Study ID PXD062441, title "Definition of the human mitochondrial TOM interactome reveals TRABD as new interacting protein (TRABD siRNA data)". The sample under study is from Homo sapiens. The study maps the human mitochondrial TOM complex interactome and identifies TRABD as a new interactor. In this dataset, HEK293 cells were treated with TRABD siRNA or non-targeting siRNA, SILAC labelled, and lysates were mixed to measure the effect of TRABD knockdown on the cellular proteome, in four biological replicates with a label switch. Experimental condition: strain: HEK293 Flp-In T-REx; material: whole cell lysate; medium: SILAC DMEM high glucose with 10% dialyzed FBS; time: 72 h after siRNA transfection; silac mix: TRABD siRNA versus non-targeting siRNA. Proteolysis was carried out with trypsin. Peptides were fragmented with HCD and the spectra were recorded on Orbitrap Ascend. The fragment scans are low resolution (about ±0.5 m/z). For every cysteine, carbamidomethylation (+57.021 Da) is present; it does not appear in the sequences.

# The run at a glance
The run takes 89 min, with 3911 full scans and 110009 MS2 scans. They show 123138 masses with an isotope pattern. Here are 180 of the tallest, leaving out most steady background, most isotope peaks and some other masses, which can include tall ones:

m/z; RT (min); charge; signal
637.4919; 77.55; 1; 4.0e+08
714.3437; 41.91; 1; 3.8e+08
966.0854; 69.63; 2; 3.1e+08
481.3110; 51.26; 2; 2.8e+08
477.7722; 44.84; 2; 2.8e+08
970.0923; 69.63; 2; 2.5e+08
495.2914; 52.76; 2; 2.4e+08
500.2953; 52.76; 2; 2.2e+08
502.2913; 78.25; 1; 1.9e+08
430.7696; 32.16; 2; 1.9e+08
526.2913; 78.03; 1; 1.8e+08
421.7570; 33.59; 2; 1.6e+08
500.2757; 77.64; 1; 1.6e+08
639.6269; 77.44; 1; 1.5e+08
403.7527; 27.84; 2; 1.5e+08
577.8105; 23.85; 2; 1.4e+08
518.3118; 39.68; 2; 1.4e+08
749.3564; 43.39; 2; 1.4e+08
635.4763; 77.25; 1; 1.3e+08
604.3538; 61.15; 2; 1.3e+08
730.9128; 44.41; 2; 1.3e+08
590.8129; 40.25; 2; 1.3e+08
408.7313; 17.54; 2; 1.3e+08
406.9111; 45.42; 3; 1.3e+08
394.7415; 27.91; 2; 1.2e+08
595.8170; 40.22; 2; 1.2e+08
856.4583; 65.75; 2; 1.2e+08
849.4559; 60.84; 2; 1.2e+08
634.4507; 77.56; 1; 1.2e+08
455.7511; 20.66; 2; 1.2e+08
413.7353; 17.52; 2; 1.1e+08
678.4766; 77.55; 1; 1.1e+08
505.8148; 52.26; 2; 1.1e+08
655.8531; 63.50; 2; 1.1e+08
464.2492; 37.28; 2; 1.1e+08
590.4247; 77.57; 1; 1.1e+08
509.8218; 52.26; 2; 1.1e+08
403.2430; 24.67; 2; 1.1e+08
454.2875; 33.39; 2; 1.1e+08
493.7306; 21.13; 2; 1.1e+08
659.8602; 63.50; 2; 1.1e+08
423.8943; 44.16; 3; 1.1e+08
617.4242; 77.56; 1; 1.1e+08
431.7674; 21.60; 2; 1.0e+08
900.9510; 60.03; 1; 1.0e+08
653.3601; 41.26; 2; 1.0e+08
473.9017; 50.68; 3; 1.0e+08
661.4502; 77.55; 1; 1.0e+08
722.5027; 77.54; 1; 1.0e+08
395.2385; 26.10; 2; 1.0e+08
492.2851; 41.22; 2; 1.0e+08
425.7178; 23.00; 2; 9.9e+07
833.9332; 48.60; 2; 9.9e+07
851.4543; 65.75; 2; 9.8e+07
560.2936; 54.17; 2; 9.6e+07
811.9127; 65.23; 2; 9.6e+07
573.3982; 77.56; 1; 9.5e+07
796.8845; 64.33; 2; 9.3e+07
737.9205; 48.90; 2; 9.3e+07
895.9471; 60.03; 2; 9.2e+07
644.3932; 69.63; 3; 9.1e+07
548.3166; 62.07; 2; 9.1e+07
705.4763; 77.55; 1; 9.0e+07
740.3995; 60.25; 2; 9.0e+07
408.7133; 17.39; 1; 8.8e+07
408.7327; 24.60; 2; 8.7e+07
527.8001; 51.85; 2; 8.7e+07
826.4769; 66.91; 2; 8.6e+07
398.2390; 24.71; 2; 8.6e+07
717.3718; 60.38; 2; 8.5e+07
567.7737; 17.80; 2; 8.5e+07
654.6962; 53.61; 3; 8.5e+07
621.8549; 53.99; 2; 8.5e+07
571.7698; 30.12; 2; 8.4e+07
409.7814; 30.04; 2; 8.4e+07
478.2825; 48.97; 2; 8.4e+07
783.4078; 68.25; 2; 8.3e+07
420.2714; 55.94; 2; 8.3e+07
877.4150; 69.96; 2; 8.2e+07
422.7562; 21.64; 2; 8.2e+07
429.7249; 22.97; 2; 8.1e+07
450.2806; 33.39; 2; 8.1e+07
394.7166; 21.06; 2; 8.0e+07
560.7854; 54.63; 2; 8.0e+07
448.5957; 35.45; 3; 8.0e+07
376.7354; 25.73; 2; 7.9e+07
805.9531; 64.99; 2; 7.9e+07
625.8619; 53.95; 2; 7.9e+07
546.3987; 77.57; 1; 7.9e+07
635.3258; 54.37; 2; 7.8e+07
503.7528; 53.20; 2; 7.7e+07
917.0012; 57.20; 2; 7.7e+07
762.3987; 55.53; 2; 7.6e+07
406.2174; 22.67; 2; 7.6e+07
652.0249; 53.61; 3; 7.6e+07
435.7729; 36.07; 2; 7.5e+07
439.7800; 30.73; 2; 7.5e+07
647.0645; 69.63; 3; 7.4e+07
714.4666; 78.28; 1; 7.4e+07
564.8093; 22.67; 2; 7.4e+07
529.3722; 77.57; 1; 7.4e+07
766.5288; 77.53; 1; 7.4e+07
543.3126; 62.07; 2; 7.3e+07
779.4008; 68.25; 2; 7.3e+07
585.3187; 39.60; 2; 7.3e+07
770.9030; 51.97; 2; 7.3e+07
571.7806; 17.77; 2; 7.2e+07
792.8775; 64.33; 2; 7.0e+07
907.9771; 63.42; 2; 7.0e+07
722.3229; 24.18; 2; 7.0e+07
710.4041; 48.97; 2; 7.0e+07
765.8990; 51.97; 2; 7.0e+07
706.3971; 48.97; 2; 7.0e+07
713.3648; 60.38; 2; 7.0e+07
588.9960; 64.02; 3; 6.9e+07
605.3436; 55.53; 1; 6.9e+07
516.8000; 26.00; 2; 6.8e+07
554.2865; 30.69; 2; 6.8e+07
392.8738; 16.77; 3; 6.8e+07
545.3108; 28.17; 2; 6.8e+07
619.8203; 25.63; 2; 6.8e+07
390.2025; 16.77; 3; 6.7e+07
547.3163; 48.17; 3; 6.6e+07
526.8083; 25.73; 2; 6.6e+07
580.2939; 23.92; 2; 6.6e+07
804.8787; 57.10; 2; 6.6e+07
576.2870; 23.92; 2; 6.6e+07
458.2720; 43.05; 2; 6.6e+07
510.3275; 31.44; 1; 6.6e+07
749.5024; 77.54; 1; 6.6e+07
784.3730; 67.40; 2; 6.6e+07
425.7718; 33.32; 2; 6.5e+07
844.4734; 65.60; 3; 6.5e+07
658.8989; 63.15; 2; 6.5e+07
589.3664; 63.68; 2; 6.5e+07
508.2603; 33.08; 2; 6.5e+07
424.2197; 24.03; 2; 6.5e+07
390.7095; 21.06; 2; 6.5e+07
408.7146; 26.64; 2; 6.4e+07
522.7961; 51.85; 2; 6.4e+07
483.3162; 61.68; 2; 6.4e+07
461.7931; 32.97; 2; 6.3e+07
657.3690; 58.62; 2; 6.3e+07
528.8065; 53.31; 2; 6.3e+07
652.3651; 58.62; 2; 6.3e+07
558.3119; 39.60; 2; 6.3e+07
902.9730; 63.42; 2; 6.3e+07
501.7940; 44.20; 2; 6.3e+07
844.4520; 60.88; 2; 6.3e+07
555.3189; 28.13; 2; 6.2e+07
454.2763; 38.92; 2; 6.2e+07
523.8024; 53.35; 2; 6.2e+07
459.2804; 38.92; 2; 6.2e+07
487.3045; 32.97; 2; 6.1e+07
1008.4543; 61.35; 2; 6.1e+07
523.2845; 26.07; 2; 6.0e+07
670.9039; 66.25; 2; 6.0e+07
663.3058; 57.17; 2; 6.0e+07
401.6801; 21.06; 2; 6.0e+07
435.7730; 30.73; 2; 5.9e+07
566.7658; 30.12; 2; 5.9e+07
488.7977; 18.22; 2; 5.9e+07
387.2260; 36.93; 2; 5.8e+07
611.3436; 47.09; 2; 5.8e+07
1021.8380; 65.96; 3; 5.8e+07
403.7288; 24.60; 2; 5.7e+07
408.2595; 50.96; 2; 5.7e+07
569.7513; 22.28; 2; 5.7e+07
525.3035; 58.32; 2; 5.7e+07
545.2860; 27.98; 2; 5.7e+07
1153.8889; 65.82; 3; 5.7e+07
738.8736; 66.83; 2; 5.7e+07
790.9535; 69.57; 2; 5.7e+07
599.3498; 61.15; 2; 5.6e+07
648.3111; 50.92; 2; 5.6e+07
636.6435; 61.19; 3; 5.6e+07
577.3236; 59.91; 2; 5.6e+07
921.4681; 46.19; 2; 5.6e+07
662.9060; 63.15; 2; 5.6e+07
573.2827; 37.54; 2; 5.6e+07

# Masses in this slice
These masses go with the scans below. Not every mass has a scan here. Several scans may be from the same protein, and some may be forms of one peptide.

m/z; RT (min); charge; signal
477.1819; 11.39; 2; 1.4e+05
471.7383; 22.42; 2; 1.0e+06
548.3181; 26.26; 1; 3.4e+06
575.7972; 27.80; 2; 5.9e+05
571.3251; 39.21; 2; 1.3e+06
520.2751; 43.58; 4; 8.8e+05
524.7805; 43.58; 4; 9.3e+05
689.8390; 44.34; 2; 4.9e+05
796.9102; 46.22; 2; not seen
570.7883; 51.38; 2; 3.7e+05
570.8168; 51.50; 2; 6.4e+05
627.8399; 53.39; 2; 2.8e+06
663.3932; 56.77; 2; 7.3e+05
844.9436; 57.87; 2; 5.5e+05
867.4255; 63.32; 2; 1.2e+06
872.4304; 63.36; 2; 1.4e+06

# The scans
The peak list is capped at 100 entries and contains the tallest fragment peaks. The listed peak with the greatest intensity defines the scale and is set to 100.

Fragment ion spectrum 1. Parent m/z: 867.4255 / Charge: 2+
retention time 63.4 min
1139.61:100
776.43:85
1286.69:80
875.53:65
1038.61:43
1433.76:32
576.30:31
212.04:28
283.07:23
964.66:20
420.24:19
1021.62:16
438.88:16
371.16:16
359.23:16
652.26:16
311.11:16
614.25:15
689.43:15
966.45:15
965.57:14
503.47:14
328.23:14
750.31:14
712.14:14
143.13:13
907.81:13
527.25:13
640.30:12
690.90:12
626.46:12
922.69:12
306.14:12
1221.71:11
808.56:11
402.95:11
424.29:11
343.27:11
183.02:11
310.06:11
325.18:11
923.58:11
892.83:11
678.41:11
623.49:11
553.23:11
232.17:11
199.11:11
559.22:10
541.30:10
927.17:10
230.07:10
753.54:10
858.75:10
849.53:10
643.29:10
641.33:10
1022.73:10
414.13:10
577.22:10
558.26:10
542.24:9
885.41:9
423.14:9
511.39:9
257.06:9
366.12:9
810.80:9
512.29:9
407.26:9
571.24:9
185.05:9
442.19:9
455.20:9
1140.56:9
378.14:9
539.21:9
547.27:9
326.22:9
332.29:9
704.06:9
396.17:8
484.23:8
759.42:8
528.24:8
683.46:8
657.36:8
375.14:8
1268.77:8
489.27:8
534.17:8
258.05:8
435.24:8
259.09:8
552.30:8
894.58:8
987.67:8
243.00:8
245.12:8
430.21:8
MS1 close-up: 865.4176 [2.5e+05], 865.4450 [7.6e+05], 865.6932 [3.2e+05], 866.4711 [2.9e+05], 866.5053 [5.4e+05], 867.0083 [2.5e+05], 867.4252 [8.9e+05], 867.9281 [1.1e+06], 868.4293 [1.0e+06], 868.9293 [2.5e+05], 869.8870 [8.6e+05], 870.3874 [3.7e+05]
Best hit: AASAFFTYVSLSQEGR - 0.99
From: Cytosolic acyl coenzyme A thioester hydrolase (ACOT7, O00154)
Labelled peaks:
  1139.61 y_10
  776.43 y_7
  1286.69 y_11
  875.53 y_8
  1038.61 y_9
  1433.76 y_12
  576.30 y_5
  420.24 a_5
  689.43 y_6
  143.13 b_2
  678.41 b_7-H2O
  232.17 y_2
  230.07 b_3
  858.75 p-H2O²⁺
  577.22 y_5 M+1
  1140.56 y_10 M+1
  759.42 y_7-NH3
  489.27 y_4
  430.21 b_5-H2O

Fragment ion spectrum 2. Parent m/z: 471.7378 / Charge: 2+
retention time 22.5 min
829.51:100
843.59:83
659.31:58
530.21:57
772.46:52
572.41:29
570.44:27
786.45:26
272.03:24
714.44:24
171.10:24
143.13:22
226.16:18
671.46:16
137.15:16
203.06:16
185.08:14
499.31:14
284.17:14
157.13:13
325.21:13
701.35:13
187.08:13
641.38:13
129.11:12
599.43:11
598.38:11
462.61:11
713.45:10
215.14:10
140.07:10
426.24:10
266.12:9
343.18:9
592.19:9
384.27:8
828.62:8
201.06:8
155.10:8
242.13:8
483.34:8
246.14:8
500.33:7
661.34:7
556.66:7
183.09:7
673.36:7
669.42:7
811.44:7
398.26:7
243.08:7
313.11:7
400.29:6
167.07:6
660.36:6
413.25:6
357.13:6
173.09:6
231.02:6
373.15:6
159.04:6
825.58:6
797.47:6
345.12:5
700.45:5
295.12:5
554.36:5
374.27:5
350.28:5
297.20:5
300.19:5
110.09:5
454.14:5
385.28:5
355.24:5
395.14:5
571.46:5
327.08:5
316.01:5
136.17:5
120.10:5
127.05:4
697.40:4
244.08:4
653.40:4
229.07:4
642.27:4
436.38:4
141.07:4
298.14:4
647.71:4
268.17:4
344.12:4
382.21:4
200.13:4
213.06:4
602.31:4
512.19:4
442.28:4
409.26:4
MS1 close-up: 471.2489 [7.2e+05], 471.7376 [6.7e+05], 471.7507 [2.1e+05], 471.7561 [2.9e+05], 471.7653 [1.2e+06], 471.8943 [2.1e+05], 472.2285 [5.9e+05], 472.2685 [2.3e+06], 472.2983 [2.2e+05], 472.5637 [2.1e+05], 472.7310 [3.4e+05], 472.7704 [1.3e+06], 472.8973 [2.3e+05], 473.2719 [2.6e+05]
Best hit: LGLEGCQR[+10.0083] - 0.99
From: Exosome complex component MTR3 (EXOSC6, Q5RKV6)
Labelled peaks:
  829.51 y_7
  659.31 y_5
  530.21 y_4
  772.46 y_6
  171.10 b_2
  143.13 a_2
  185.08 y_1
  284.17 b_3
  462.61 p-H2O²⁺
  811.44 y_7-H2O
  313.11 y_2
  167.07 y_1-H2O
  660.36 y_5 M+1
  413.25 b_4
  295.12 y_2-H2O
  395.14 b_4-H2O

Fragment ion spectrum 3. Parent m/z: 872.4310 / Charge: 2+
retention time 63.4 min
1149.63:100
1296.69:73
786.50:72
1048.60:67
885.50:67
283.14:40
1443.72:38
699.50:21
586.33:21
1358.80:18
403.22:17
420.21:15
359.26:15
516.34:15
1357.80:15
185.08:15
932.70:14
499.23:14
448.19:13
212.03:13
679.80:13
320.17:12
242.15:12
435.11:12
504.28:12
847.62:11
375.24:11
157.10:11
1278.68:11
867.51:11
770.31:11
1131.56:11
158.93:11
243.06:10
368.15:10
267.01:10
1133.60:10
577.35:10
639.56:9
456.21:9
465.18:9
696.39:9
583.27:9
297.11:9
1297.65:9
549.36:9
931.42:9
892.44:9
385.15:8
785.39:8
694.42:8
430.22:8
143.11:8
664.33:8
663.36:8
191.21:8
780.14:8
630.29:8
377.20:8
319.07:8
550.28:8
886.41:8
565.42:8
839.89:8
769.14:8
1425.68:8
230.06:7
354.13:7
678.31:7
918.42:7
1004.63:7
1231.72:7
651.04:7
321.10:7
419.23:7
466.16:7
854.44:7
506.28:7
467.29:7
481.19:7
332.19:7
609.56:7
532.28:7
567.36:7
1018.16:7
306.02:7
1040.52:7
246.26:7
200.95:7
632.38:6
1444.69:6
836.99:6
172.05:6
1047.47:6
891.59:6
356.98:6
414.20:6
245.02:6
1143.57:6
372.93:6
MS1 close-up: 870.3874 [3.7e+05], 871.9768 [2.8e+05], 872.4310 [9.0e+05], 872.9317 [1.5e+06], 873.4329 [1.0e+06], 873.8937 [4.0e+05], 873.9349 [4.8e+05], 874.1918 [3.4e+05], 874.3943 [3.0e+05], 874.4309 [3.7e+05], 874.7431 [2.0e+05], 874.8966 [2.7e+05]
Compared with scan 1, the neutral mass is about 10.01 Da heavier. Recurring here: that scan's b_2 and b_3. Shifted by that mass: that scan's y_2 to 242.15, y_4 to 499.23, y_5 to 586.33, y_6 to 699.50, y_7 to 786.50.
Best hit: AASAFFTYVSLSQEGR[+10.0083] - 0.99
From: Cytosolic acyl coenzyme A thioester hydrolase (ACOT7, O00154)
Labelled peaks:
  1149.63 y_10
  1296.69 y_11
  786.50 y_7
  1048.60 y_9
  885.50 y_8
  283.14 b_4-H2O
  1443.72 y_12
  699.50 y_6
  586.33 y_5
  420.21 a_5
  185.08 y_1
  499.23 y_4
  448.19 b_5
  242.15 y_2
  1278.68 y_11-H2O
  867.51 y_8-H2O
  1131.56 y_10-H2O
  577.35 b_6-H2O
  696.39 b_7
  1297.65 y_11 M+1
  430.22 b_5-H2O
  143.11 b_2
  886.41 y_8 M+1
  1425.68 y_12-H2O
  230.06 b_3
  354.13 y_3-NH3
  678.31 b_7-H2O
  481.19 y_4-H2O
  567.36 a_6
  1444.69 y_12 M+1
  836.99 y_15²⁺

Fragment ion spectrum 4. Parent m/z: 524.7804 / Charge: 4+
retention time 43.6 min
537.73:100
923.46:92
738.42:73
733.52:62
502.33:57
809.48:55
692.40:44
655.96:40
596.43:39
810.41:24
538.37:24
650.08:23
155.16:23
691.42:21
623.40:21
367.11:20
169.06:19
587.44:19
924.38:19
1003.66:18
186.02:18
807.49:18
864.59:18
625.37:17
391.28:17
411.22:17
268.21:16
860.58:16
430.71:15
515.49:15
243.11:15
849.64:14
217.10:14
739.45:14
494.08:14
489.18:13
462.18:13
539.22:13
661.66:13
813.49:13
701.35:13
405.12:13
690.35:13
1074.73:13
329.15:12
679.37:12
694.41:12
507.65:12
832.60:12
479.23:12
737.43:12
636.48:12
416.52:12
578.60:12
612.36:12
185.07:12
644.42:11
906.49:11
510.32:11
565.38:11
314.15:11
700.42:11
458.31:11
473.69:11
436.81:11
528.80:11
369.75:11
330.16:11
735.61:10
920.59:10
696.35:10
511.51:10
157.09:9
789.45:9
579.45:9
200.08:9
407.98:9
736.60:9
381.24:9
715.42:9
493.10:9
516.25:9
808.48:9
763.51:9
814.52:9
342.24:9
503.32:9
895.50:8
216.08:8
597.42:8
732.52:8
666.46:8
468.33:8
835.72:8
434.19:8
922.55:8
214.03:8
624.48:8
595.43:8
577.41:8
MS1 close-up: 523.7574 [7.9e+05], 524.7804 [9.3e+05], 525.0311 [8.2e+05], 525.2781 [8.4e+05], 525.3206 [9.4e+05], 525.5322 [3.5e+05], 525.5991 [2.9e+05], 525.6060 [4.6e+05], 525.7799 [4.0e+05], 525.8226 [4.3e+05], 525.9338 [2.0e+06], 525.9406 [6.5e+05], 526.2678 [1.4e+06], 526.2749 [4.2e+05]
Best hit: IMR[+10.0083]PDDANVAGNVHGGTILK[+8.0142] - 0.99
From: Cytosolic acyl coenzyme A thioester hydrolase (ACOT7, O00154)
Labelled peaks:
  537.73 y_11²⁺
  923.46 b_8
  738.42 b_6
  733.52 y_7
  502.33 y_10²⁺
  809.48 b_7
  596.43 y_6
  810.41 b_7 M+1
  155.16 y_1
  623.40 b_5
  587.44 y_12²⁺
  924.38 b_8 M+1
  1003.66 y_10
  411.22 b_3
  268.21 y_2
  739.45 b_6 M+1
  1074.73 y_11
  832.60 y_8
  737.43 y_15²⁺
  644.42 y_13²⁺
  369.75 b_6²⁺
  597.42 y_6 M+1
  624.48 b_5 M+1
  595.43 a_5

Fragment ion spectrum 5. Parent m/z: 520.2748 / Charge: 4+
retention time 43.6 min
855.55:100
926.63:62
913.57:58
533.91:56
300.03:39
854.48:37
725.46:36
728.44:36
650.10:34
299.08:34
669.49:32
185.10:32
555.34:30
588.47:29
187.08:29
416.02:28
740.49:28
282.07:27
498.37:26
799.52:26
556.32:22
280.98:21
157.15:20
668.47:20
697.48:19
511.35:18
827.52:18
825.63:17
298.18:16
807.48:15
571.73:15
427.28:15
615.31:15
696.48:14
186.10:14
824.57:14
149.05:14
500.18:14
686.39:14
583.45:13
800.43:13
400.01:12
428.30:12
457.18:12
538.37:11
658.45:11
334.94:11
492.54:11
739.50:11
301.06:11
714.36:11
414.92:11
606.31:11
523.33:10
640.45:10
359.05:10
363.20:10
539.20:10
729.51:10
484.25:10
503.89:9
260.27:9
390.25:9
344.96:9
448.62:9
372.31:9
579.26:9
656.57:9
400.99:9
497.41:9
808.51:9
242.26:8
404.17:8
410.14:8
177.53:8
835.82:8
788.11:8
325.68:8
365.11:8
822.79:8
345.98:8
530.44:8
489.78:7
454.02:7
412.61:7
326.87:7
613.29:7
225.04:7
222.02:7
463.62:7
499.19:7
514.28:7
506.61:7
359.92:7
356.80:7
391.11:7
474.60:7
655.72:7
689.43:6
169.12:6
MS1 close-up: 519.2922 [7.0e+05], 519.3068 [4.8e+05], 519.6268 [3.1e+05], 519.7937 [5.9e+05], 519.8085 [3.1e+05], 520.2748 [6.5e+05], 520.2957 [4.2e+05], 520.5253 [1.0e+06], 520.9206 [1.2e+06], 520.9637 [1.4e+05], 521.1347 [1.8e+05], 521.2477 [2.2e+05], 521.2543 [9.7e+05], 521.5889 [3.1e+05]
Best hit: IMRPDDANVAGNVHGGTILK - 0.99
From: Cytosolic acyl coenzyme A thioester hydrolase (ACOT7, O00154)
Labelled peaks:
  913.57 b_8
  533.91 y_11²⁺
  725.46 y_7
  728.44 b_6
  588.47 y_6
  498.37 b_4 or y_10²⁺
  799.52 b_7
  824.57 y_8
  583.45 y_12²⁺
  800.43 b_7 M+1
  640.45 y_13²⁺
  729.51 b_6 M+1
  260.27 y_2
  242.26 y_2-H2O
  613.29 b_5

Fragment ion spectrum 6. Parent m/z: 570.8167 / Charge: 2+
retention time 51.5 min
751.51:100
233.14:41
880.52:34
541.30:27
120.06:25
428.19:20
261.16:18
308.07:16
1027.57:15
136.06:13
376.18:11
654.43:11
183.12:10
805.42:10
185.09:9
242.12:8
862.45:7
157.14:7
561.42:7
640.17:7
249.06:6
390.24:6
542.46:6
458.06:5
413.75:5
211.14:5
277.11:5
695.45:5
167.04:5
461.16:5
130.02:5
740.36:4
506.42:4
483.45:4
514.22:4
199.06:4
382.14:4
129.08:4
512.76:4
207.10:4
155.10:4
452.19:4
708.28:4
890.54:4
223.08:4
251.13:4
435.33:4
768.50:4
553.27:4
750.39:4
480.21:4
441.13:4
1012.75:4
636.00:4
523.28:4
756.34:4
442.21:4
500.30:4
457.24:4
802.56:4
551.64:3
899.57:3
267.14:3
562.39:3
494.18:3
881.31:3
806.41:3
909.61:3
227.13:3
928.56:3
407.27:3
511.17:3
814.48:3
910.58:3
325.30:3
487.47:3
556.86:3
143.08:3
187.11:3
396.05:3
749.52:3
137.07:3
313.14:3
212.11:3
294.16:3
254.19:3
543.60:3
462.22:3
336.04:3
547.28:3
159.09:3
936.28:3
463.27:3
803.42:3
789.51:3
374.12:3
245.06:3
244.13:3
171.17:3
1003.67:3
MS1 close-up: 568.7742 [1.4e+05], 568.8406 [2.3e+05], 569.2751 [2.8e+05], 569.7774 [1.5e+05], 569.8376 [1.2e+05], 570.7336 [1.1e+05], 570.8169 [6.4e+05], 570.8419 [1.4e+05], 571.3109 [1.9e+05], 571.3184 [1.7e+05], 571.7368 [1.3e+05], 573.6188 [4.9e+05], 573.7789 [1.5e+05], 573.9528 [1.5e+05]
Best hit: IFEPILGEGR[+10.0083] - 0.99
From: DNA polymerase delta catalytic subunit (POLD1, P28340)
Labelled peaks:
  751.51 y_7
  233.14 a_2
  880.52 y_8
  541.30 y_5
  120.06 F immonium
  428.19 y_4
  261.16 b_2
  1027.57 y_9
  376.18 y_7²⁺
  654.43 y_6
  185.09 y_1
  242.12 y_2
  862.45 y_8-H2O
  390.24 b_3
  542.46 y_5 M+1
  695.45 b_6-H2O
  523.28 y_5-H2O
  899.57 b_8

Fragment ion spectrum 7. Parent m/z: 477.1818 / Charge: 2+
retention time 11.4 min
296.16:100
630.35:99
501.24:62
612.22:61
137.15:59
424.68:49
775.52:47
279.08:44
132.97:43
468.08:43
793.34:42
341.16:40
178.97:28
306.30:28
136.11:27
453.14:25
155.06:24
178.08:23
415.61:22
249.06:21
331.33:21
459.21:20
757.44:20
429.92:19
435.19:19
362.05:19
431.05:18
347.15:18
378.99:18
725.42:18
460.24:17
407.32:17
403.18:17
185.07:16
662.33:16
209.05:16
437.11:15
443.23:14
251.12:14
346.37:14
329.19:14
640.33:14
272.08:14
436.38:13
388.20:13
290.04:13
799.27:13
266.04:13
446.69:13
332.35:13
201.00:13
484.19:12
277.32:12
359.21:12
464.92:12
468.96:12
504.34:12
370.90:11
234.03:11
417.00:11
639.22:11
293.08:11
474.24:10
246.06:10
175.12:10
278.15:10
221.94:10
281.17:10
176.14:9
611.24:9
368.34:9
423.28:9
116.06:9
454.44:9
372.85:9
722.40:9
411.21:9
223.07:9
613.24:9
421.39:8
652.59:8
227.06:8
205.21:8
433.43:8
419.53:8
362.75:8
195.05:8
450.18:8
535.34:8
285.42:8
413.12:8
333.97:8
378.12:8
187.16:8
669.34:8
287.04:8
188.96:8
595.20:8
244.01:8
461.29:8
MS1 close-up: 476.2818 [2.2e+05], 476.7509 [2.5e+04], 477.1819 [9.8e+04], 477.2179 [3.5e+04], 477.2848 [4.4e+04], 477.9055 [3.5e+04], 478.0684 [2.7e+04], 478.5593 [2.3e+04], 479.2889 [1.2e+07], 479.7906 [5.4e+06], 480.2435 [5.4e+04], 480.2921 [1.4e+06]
Best hit: CYECGEK[+8.0142] - 0.98
From: Serine/arginine-rich splicing factor 7 (SRSF7, Q16629)
Labelled peaks:
  296.16 a_2
  630.35 y_5
  501.24 y_4
  137.15 y_1-H2O
  132.97 a_1
  468.08 p-H2O²⁺
  793.34 y_6
  341.16 y_3
  136.11 Y immonium
  453.14 b_3
  155.06 y_1
  435.19 b_3-H2O
  799.27 b_6
  484.19 y_4-NH3
  595.20 b_4-H2O

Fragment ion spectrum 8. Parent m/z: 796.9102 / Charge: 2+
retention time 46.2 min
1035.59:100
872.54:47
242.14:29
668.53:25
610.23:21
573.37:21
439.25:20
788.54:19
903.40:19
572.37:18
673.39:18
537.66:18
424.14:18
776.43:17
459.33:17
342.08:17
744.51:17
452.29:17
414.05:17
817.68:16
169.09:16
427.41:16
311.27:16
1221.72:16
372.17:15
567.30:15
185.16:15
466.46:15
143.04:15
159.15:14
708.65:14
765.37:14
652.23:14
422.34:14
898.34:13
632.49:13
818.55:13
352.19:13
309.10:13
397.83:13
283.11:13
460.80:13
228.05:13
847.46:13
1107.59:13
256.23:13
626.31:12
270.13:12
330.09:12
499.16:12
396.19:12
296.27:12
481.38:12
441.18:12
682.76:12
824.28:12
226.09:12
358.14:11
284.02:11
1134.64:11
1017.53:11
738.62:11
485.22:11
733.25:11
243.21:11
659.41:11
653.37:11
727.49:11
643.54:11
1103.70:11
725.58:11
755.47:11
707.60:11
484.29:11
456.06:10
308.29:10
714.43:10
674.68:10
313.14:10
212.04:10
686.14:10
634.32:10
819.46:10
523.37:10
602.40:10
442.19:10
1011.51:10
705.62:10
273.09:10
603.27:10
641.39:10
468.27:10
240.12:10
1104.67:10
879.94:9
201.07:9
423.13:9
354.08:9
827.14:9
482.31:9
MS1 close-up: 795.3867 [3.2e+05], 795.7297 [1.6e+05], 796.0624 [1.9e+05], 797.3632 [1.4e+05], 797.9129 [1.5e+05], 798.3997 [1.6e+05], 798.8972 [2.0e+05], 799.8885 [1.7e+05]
Best hit: VSANSVYGFTGAQVGK[+8.0142] - 0.99
From: DNA polymerase delta catalytic subunit (POLD1, P28340)
Labelled peaks:
  1035.59 y_10
  872.54 y_9
  668.53 y_7 or y_13²⁺
  439.25 y_4
  459.33 b_5
  169.09 b_2-H2O
  311.27 y_3
  1221.72 y_12
  372.17 b_4
  567.30 y_6
  159.15 a_2
  422.34 y_4-NH3
  441.18 b_5-H2O
  1134.64 y_11
  240.12 b_3-H2O

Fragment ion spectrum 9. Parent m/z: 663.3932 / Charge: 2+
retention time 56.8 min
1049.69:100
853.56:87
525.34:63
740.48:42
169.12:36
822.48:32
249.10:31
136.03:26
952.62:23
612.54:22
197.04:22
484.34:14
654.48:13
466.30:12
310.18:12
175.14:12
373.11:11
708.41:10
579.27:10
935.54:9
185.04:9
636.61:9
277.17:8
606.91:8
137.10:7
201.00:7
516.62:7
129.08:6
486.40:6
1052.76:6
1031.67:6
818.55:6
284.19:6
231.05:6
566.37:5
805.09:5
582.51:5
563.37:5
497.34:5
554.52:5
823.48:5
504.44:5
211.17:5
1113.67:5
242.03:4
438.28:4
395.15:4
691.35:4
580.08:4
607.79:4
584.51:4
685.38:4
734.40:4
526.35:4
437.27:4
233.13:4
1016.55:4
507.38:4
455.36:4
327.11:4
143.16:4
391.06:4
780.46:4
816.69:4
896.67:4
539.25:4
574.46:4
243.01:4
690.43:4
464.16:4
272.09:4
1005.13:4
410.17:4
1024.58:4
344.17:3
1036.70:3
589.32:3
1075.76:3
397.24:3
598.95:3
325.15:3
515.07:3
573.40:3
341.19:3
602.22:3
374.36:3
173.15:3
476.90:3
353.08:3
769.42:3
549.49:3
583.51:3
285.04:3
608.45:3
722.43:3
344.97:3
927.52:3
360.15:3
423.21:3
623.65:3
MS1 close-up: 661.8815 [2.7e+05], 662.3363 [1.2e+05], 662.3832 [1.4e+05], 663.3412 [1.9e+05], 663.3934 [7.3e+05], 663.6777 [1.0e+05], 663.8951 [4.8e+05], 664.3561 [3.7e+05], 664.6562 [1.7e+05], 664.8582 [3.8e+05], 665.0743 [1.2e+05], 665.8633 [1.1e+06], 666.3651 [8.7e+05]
Best hit: LYPVLQQSLVR[+10.0083] - 0.99
From: Exosome complex component MTR3 (EXOSC6, Q5RKV6)
Labelled peaks:
  1049.69 y_9
  853.56 y_7
  525.34 y_9²⁺
  740.48 y_6
  249.10 a_2
  136.03 Y immonium
  952.62 y_8
  612.54 y_5
  484.34 y_4
  654.48 p-H2O²⁺
  466.30 y_4-H2O
  935.54 y_8-NH3
  185.04 y_1
  277.17 b_2
  1031.67 y_9-H2O
  284.19 y_2
  455.36 b_4-H2O
  1024.58 b_9-H2O
  397.24 y_3
  374.36 b_3
  722.43 y_6-H2O

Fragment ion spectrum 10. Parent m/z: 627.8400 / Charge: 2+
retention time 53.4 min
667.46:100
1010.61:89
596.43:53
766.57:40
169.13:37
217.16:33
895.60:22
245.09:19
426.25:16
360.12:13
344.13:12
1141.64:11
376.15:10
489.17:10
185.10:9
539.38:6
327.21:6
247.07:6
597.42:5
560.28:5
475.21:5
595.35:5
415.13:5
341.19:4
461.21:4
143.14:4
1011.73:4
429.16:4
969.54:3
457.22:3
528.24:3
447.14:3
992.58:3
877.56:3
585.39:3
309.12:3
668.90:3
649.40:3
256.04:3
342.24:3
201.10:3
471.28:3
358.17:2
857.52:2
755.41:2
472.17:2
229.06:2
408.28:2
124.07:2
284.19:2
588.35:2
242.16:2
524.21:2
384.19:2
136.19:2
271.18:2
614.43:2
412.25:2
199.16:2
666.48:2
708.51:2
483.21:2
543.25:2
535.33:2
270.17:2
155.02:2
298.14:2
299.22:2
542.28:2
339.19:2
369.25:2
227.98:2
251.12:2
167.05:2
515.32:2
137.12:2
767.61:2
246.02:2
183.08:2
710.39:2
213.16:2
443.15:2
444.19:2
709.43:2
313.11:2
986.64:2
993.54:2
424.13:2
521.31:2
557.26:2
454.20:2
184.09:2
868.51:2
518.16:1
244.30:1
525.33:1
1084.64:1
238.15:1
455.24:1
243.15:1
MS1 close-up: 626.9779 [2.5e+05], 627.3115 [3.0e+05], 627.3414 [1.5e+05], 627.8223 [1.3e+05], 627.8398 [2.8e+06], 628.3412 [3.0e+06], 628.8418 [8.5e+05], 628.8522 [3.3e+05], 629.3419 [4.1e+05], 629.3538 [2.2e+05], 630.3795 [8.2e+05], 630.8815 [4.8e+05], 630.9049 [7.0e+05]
Best hit: LMDEVAGIVAAR[+10.0083] - 0.99
From: Cytosolic acyl coenzyme A thioester hydrolase (ACOT7, O00154)
Labelled peaks:
  667.46 y_7
  1010.61 y_10
  596.43 y_6
  766.57 y_8
  217.16 a_2
  895.60 y_9
  245.09 b_2
  426.25 y_4
  360.12 b_3
  1141.64 y_11
  489.17 b_4
  185.10 y_1
  539.38 y_5
  327.21 y_3
  597.42 y_6 M+1
  560.28 a_5
  461.21 a_4
  1011.73 y_10 M+1
  992.58 y_10-H2O
  877.56 y_9-H2O
  309.12 y_3-H2O
  649.40 y_7-H2O
  256.04 y_2
  471.28 b_4-H2O
  408.28 y_4-H2O
  588.35 b_5
  767.61 y_8 M+1

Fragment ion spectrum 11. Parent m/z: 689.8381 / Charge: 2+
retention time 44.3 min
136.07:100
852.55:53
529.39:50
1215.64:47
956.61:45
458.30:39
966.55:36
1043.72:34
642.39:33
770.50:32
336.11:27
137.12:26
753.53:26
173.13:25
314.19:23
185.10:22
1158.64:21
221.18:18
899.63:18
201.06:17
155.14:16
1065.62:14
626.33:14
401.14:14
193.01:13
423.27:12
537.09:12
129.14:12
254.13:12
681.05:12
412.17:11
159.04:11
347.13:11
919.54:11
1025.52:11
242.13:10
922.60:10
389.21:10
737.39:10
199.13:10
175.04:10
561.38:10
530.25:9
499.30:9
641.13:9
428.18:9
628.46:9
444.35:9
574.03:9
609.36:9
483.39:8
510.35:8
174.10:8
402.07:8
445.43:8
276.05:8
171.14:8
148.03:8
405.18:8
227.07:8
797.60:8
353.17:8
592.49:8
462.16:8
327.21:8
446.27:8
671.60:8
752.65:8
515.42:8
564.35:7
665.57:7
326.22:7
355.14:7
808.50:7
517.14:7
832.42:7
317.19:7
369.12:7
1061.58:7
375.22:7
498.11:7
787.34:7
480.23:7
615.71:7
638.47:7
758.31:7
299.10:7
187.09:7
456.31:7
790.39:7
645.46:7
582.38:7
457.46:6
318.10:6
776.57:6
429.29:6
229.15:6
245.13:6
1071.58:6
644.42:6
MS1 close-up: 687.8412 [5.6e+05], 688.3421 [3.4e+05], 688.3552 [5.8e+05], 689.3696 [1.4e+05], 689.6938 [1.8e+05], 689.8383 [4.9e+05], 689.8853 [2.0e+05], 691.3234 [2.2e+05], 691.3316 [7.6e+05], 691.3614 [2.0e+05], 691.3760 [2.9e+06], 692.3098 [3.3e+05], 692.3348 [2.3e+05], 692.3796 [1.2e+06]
Best hit: YGDSGEQIAGFVK[+8.0142] - 0.99
From: Lysosomal protective protein (CTSA, P10619)
Labelled peaks:
  529.39 y_5
  1215.64 y_12
  956.61 y_9
  458.30 y_4
  1043.72 y_10
  642.39 y_6
  770.50 y_7
  336.11 b_3
  1158.64 y_11
  221.18 b_2
  899.63 y_8
  155.14 y_1
  423.27 b_4
  254.13 y_2
  681.05 p-H2O²⁺
  737.39 b_7
  530.25 y_5 M+1
  609.36 b_6
  405.18 b_4-H2O
  462.16 b_5-H2O
  832.42 b_8-H2O
  480.23 b_5

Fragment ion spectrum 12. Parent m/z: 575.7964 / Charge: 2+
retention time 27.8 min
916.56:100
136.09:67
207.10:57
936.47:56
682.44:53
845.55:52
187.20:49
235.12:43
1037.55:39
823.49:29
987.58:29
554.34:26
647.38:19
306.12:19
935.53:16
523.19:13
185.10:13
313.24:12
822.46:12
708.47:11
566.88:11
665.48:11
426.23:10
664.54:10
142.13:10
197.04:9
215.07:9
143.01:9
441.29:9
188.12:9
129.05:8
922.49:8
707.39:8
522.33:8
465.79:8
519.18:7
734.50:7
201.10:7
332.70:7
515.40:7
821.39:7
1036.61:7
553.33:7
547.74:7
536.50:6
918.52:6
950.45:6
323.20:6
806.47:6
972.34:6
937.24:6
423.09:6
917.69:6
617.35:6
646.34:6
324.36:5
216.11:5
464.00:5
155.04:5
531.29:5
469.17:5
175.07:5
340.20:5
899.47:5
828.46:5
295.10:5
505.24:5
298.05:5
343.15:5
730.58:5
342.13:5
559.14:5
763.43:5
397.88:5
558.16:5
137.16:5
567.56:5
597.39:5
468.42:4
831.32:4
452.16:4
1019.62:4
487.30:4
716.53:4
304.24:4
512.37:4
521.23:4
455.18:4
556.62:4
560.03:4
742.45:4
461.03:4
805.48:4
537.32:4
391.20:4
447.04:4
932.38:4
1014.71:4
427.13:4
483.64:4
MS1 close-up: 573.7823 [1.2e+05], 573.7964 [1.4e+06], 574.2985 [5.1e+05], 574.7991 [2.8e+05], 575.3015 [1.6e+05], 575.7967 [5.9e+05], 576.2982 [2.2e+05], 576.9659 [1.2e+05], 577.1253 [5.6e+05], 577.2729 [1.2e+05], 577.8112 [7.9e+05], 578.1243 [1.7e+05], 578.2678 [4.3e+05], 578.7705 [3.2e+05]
Best hit: YAAYQQLQR[+10.0083] - 0.99
From: Sulfiredoxin-1 (SRXN1, Q9BYN0)
Labelled peaks:
  916.56 y_7
  207.10 a_2
  682.44 y_5
  845.55 y_6
  235.12 b_2
  987.58 y_8
  554.34 y_4
  306.12 b_3
  185.10 y_1
  313.24 y_2
  566.88 p-H2O²⁺
  665.48 y_5-NH3
  426.23 y_3
  441.29 a_4
  707.39 b_6-H2O
  821.39 b_7-NH3
  917.69 y_7 M+1
  469.17 b_4
  899.47 y_7-NH3
  828.46 y_6-NH3
  597.39 b_5
  427.13 y_3 M+1

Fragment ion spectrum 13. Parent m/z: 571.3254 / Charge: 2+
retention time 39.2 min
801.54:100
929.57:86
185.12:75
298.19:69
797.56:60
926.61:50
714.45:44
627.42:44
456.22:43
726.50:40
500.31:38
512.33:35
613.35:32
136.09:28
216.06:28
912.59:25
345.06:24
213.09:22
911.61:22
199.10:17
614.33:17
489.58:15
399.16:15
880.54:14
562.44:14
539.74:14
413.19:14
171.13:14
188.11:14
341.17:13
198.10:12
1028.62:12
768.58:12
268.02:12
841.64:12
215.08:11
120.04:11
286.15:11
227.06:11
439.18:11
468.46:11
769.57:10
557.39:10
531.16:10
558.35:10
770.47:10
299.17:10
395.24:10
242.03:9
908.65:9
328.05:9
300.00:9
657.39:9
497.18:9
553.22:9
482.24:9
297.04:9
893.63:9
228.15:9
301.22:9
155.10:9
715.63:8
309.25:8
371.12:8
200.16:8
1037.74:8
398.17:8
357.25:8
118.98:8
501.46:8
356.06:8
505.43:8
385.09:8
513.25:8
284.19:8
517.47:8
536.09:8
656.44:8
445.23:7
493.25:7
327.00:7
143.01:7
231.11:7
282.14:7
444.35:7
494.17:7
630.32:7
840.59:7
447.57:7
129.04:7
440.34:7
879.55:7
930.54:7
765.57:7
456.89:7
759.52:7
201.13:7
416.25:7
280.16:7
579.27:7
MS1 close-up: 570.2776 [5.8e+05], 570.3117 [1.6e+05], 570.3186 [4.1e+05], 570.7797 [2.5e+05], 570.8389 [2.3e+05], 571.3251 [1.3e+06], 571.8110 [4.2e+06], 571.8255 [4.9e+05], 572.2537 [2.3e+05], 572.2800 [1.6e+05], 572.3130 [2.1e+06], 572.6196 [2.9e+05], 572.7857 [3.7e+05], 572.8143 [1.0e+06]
Best hit: LVQSTLSDLR[+10.0083] - 0.99
From: Sulfiredoxin-1 (SRXN1, Q9BYN0)
Labelled peaks:
  801.54 y_7
  929.57 y_8
  185.12 y_1
  298.19 y_2
  714.45 y_6
  500.31 y_4
  512.33 b_5-NH3
  613.35 y_5
  213.09 b_2
  614.33 y_5 M+1
  562.44 p-H2O²⁺
  413.19 y_3
  341.17 b_3
  1028.62 y_9
  395.24 y_3-H2O
  482.24 y_4-H2O
  715.63 y_6 M+1
  501.46 y_4 M+1
  513.25 b_5-NH3 M+1
  930.54 y_8 M+1
  280.16 y_2-H2O

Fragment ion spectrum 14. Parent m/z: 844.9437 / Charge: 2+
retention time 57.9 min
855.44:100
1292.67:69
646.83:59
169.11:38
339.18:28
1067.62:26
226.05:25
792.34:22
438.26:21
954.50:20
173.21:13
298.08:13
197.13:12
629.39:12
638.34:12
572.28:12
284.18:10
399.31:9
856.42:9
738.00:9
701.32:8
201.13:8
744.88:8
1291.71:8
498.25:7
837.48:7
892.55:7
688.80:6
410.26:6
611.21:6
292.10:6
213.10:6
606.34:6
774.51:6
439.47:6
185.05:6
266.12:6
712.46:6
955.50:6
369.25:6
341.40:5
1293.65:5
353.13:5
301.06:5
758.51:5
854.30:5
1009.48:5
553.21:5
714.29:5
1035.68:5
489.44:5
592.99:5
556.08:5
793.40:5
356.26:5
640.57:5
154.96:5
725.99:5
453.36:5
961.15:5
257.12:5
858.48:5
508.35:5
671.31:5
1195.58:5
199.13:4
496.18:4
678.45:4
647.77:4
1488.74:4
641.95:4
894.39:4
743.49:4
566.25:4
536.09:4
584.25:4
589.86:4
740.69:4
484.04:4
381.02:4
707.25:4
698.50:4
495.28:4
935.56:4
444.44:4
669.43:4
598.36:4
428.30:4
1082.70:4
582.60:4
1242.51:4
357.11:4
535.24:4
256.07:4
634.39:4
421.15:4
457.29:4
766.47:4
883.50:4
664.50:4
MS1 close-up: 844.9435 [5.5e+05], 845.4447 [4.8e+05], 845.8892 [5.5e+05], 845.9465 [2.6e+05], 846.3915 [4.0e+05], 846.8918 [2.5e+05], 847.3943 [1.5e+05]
Best hit: SLPVPQLVPETEDEK[+8.0142] - 0.99
From: Cytosolic acyl coenzyme A thioester hydrolase (ACOT7, O00154)
Labelled peaks:
  855.44 y_7
  1292.67 y_11
  646.83 y_11²⁺
  1067.62 y_9
  954.50 y_8
  173.21 a_2
  298.08 b_3
  629.39 y_5
  284.18 y_2
  399.31 y_3
  856.42 y_7 M+1
  201.13 b_2
  837.48 y_7-H2O
  955.50 y_8 M+1
  369.25 a_4
  1293.65 y_11 M+1
  758.51 y_6
  1195.58 y_10
  1488.74 y_13
  598.36 y_10²⁺

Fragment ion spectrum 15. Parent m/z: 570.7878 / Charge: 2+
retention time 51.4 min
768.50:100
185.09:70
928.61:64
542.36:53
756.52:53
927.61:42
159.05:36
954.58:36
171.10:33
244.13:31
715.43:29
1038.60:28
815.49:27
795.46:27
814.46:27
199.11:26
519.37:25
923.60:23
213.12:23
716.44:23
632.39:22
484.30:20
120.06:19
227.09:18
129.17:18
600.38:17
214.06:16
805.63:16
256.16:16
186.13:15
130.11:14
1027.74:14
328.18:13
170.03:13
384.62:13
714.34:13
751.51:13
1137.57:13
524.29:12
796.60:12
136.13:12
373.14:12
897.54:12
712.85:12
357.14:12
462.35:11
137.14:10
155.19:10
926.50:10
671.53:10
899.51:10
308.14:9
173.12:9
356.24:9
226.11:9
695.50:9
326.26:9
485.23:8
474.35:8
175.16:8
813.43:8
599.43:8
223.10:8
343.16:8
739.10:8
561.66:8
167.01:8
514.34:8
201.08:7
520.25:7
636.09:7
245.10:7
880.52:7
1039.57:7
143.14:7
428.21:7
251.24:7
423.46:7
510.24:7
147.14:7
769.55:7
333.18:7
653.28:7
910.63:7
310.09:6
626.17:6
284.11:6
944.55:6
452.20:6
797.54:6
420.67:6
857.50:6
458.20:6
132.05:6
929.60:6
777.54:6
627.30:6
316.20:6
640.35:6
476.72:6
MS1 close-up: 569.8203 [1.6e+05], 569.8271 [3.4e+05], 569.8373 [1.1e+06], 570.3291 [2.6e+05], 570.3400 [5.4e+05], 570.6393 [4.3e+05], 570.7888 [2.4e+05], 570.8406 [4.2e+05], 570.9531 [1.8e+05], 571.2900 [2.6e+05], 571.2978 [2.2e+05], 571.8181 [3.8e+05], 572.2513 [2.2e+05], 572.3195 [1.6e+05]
Best hit: WGEPEPFLR[+10.0083] - 0.99
From: DNA polymerase delta catalytic subunit (POLD1, P28340)
Labelled peaks:
  768.50 y_6
  185.09 y_1
  542.36 y_4
  954.58 y_8
  244.13 b_2
  120.06 F immonium
  373.14 b_3
  897.54 y_7
  671.53 y_5
  226.11 b_2-H2O
  880.52 y_7-NH3
  428.21 y_3-NH3
  769.55 y_6 M+1
  452.20 b_4-H2O

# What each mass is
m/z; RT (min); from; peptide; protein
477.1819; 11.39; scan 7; CYECGEK[+8.0142]; SRSF7
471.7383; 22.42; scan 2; LGLEGCQR[+10.0083]; EXOSC6
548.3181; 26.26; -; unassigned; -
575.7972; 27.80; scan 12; YAAYQQLQR[+10.0083]; SRXN1
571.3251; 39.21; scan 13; LVQSTLSDLR[+10.0083]; SRXN1
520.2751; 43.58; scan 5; IMRPDDANVAGNVHGGTILK; ACOT7
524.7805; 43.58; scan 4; IMR[+10.0083]PDDANVAGNVHGGTILK[+8.0142]; ACOT7
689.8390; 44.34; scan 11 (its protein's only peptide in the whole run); YGDSGEQIAGFVK[+8.0142]; CTSA (rests on one peptide)
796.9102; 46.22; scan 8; VSANSVYGFTGAQVGK[+8.0142]; POLD1
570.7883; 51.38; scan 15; WGEPEPFLR[+10.0083]; POLD1
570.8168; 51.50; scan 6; IFEPILGEGR[+10.0083]; POLD1
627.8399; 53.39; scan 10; LMDEVAGIVAAR[+10.0083]; ACOT7
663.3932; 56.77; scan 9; LYPVLQQSLVR[+10.0083]; EXOSC6
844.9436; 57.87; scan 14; SLPVPQLVPETEDEK[+8.0142]; ACOT7
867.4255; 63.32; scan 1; AASAFFTYVSLSQEGR; ACOT7
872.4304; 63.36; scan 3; AASAFFTYVSLSQEGR[+10.0083]; ACOT7

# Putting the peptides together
- Scans 1, 3, 4, 5, 10 and 14: 4 peptides of Cytosolic acyl coenzyme A thioester hydrolase (ACOT7, O00154). These scans cover residues 59-78, 253-264 and 325-355 of its 380 residues.
- Scans 2 and 9: 2 peptides of Exosome complex component MTR3 (EXOSC6, Q5RKV6). These scans cover residues 243-261 of its 272 residues.
- Scans 6, 8 and 15: 3 peptides of DNA polymerase delta catalytic subunit (POLD1, P28340). These scans cover residues 344-352, 695-710 and 969-978 of its 1107 residues.
- Scans 12 and 13: 2 peptides of Sulfiredoxin-1 (SRXN1, Q9BYN0). These scans cover residues 102-110 and 117-126 of its 137 residues.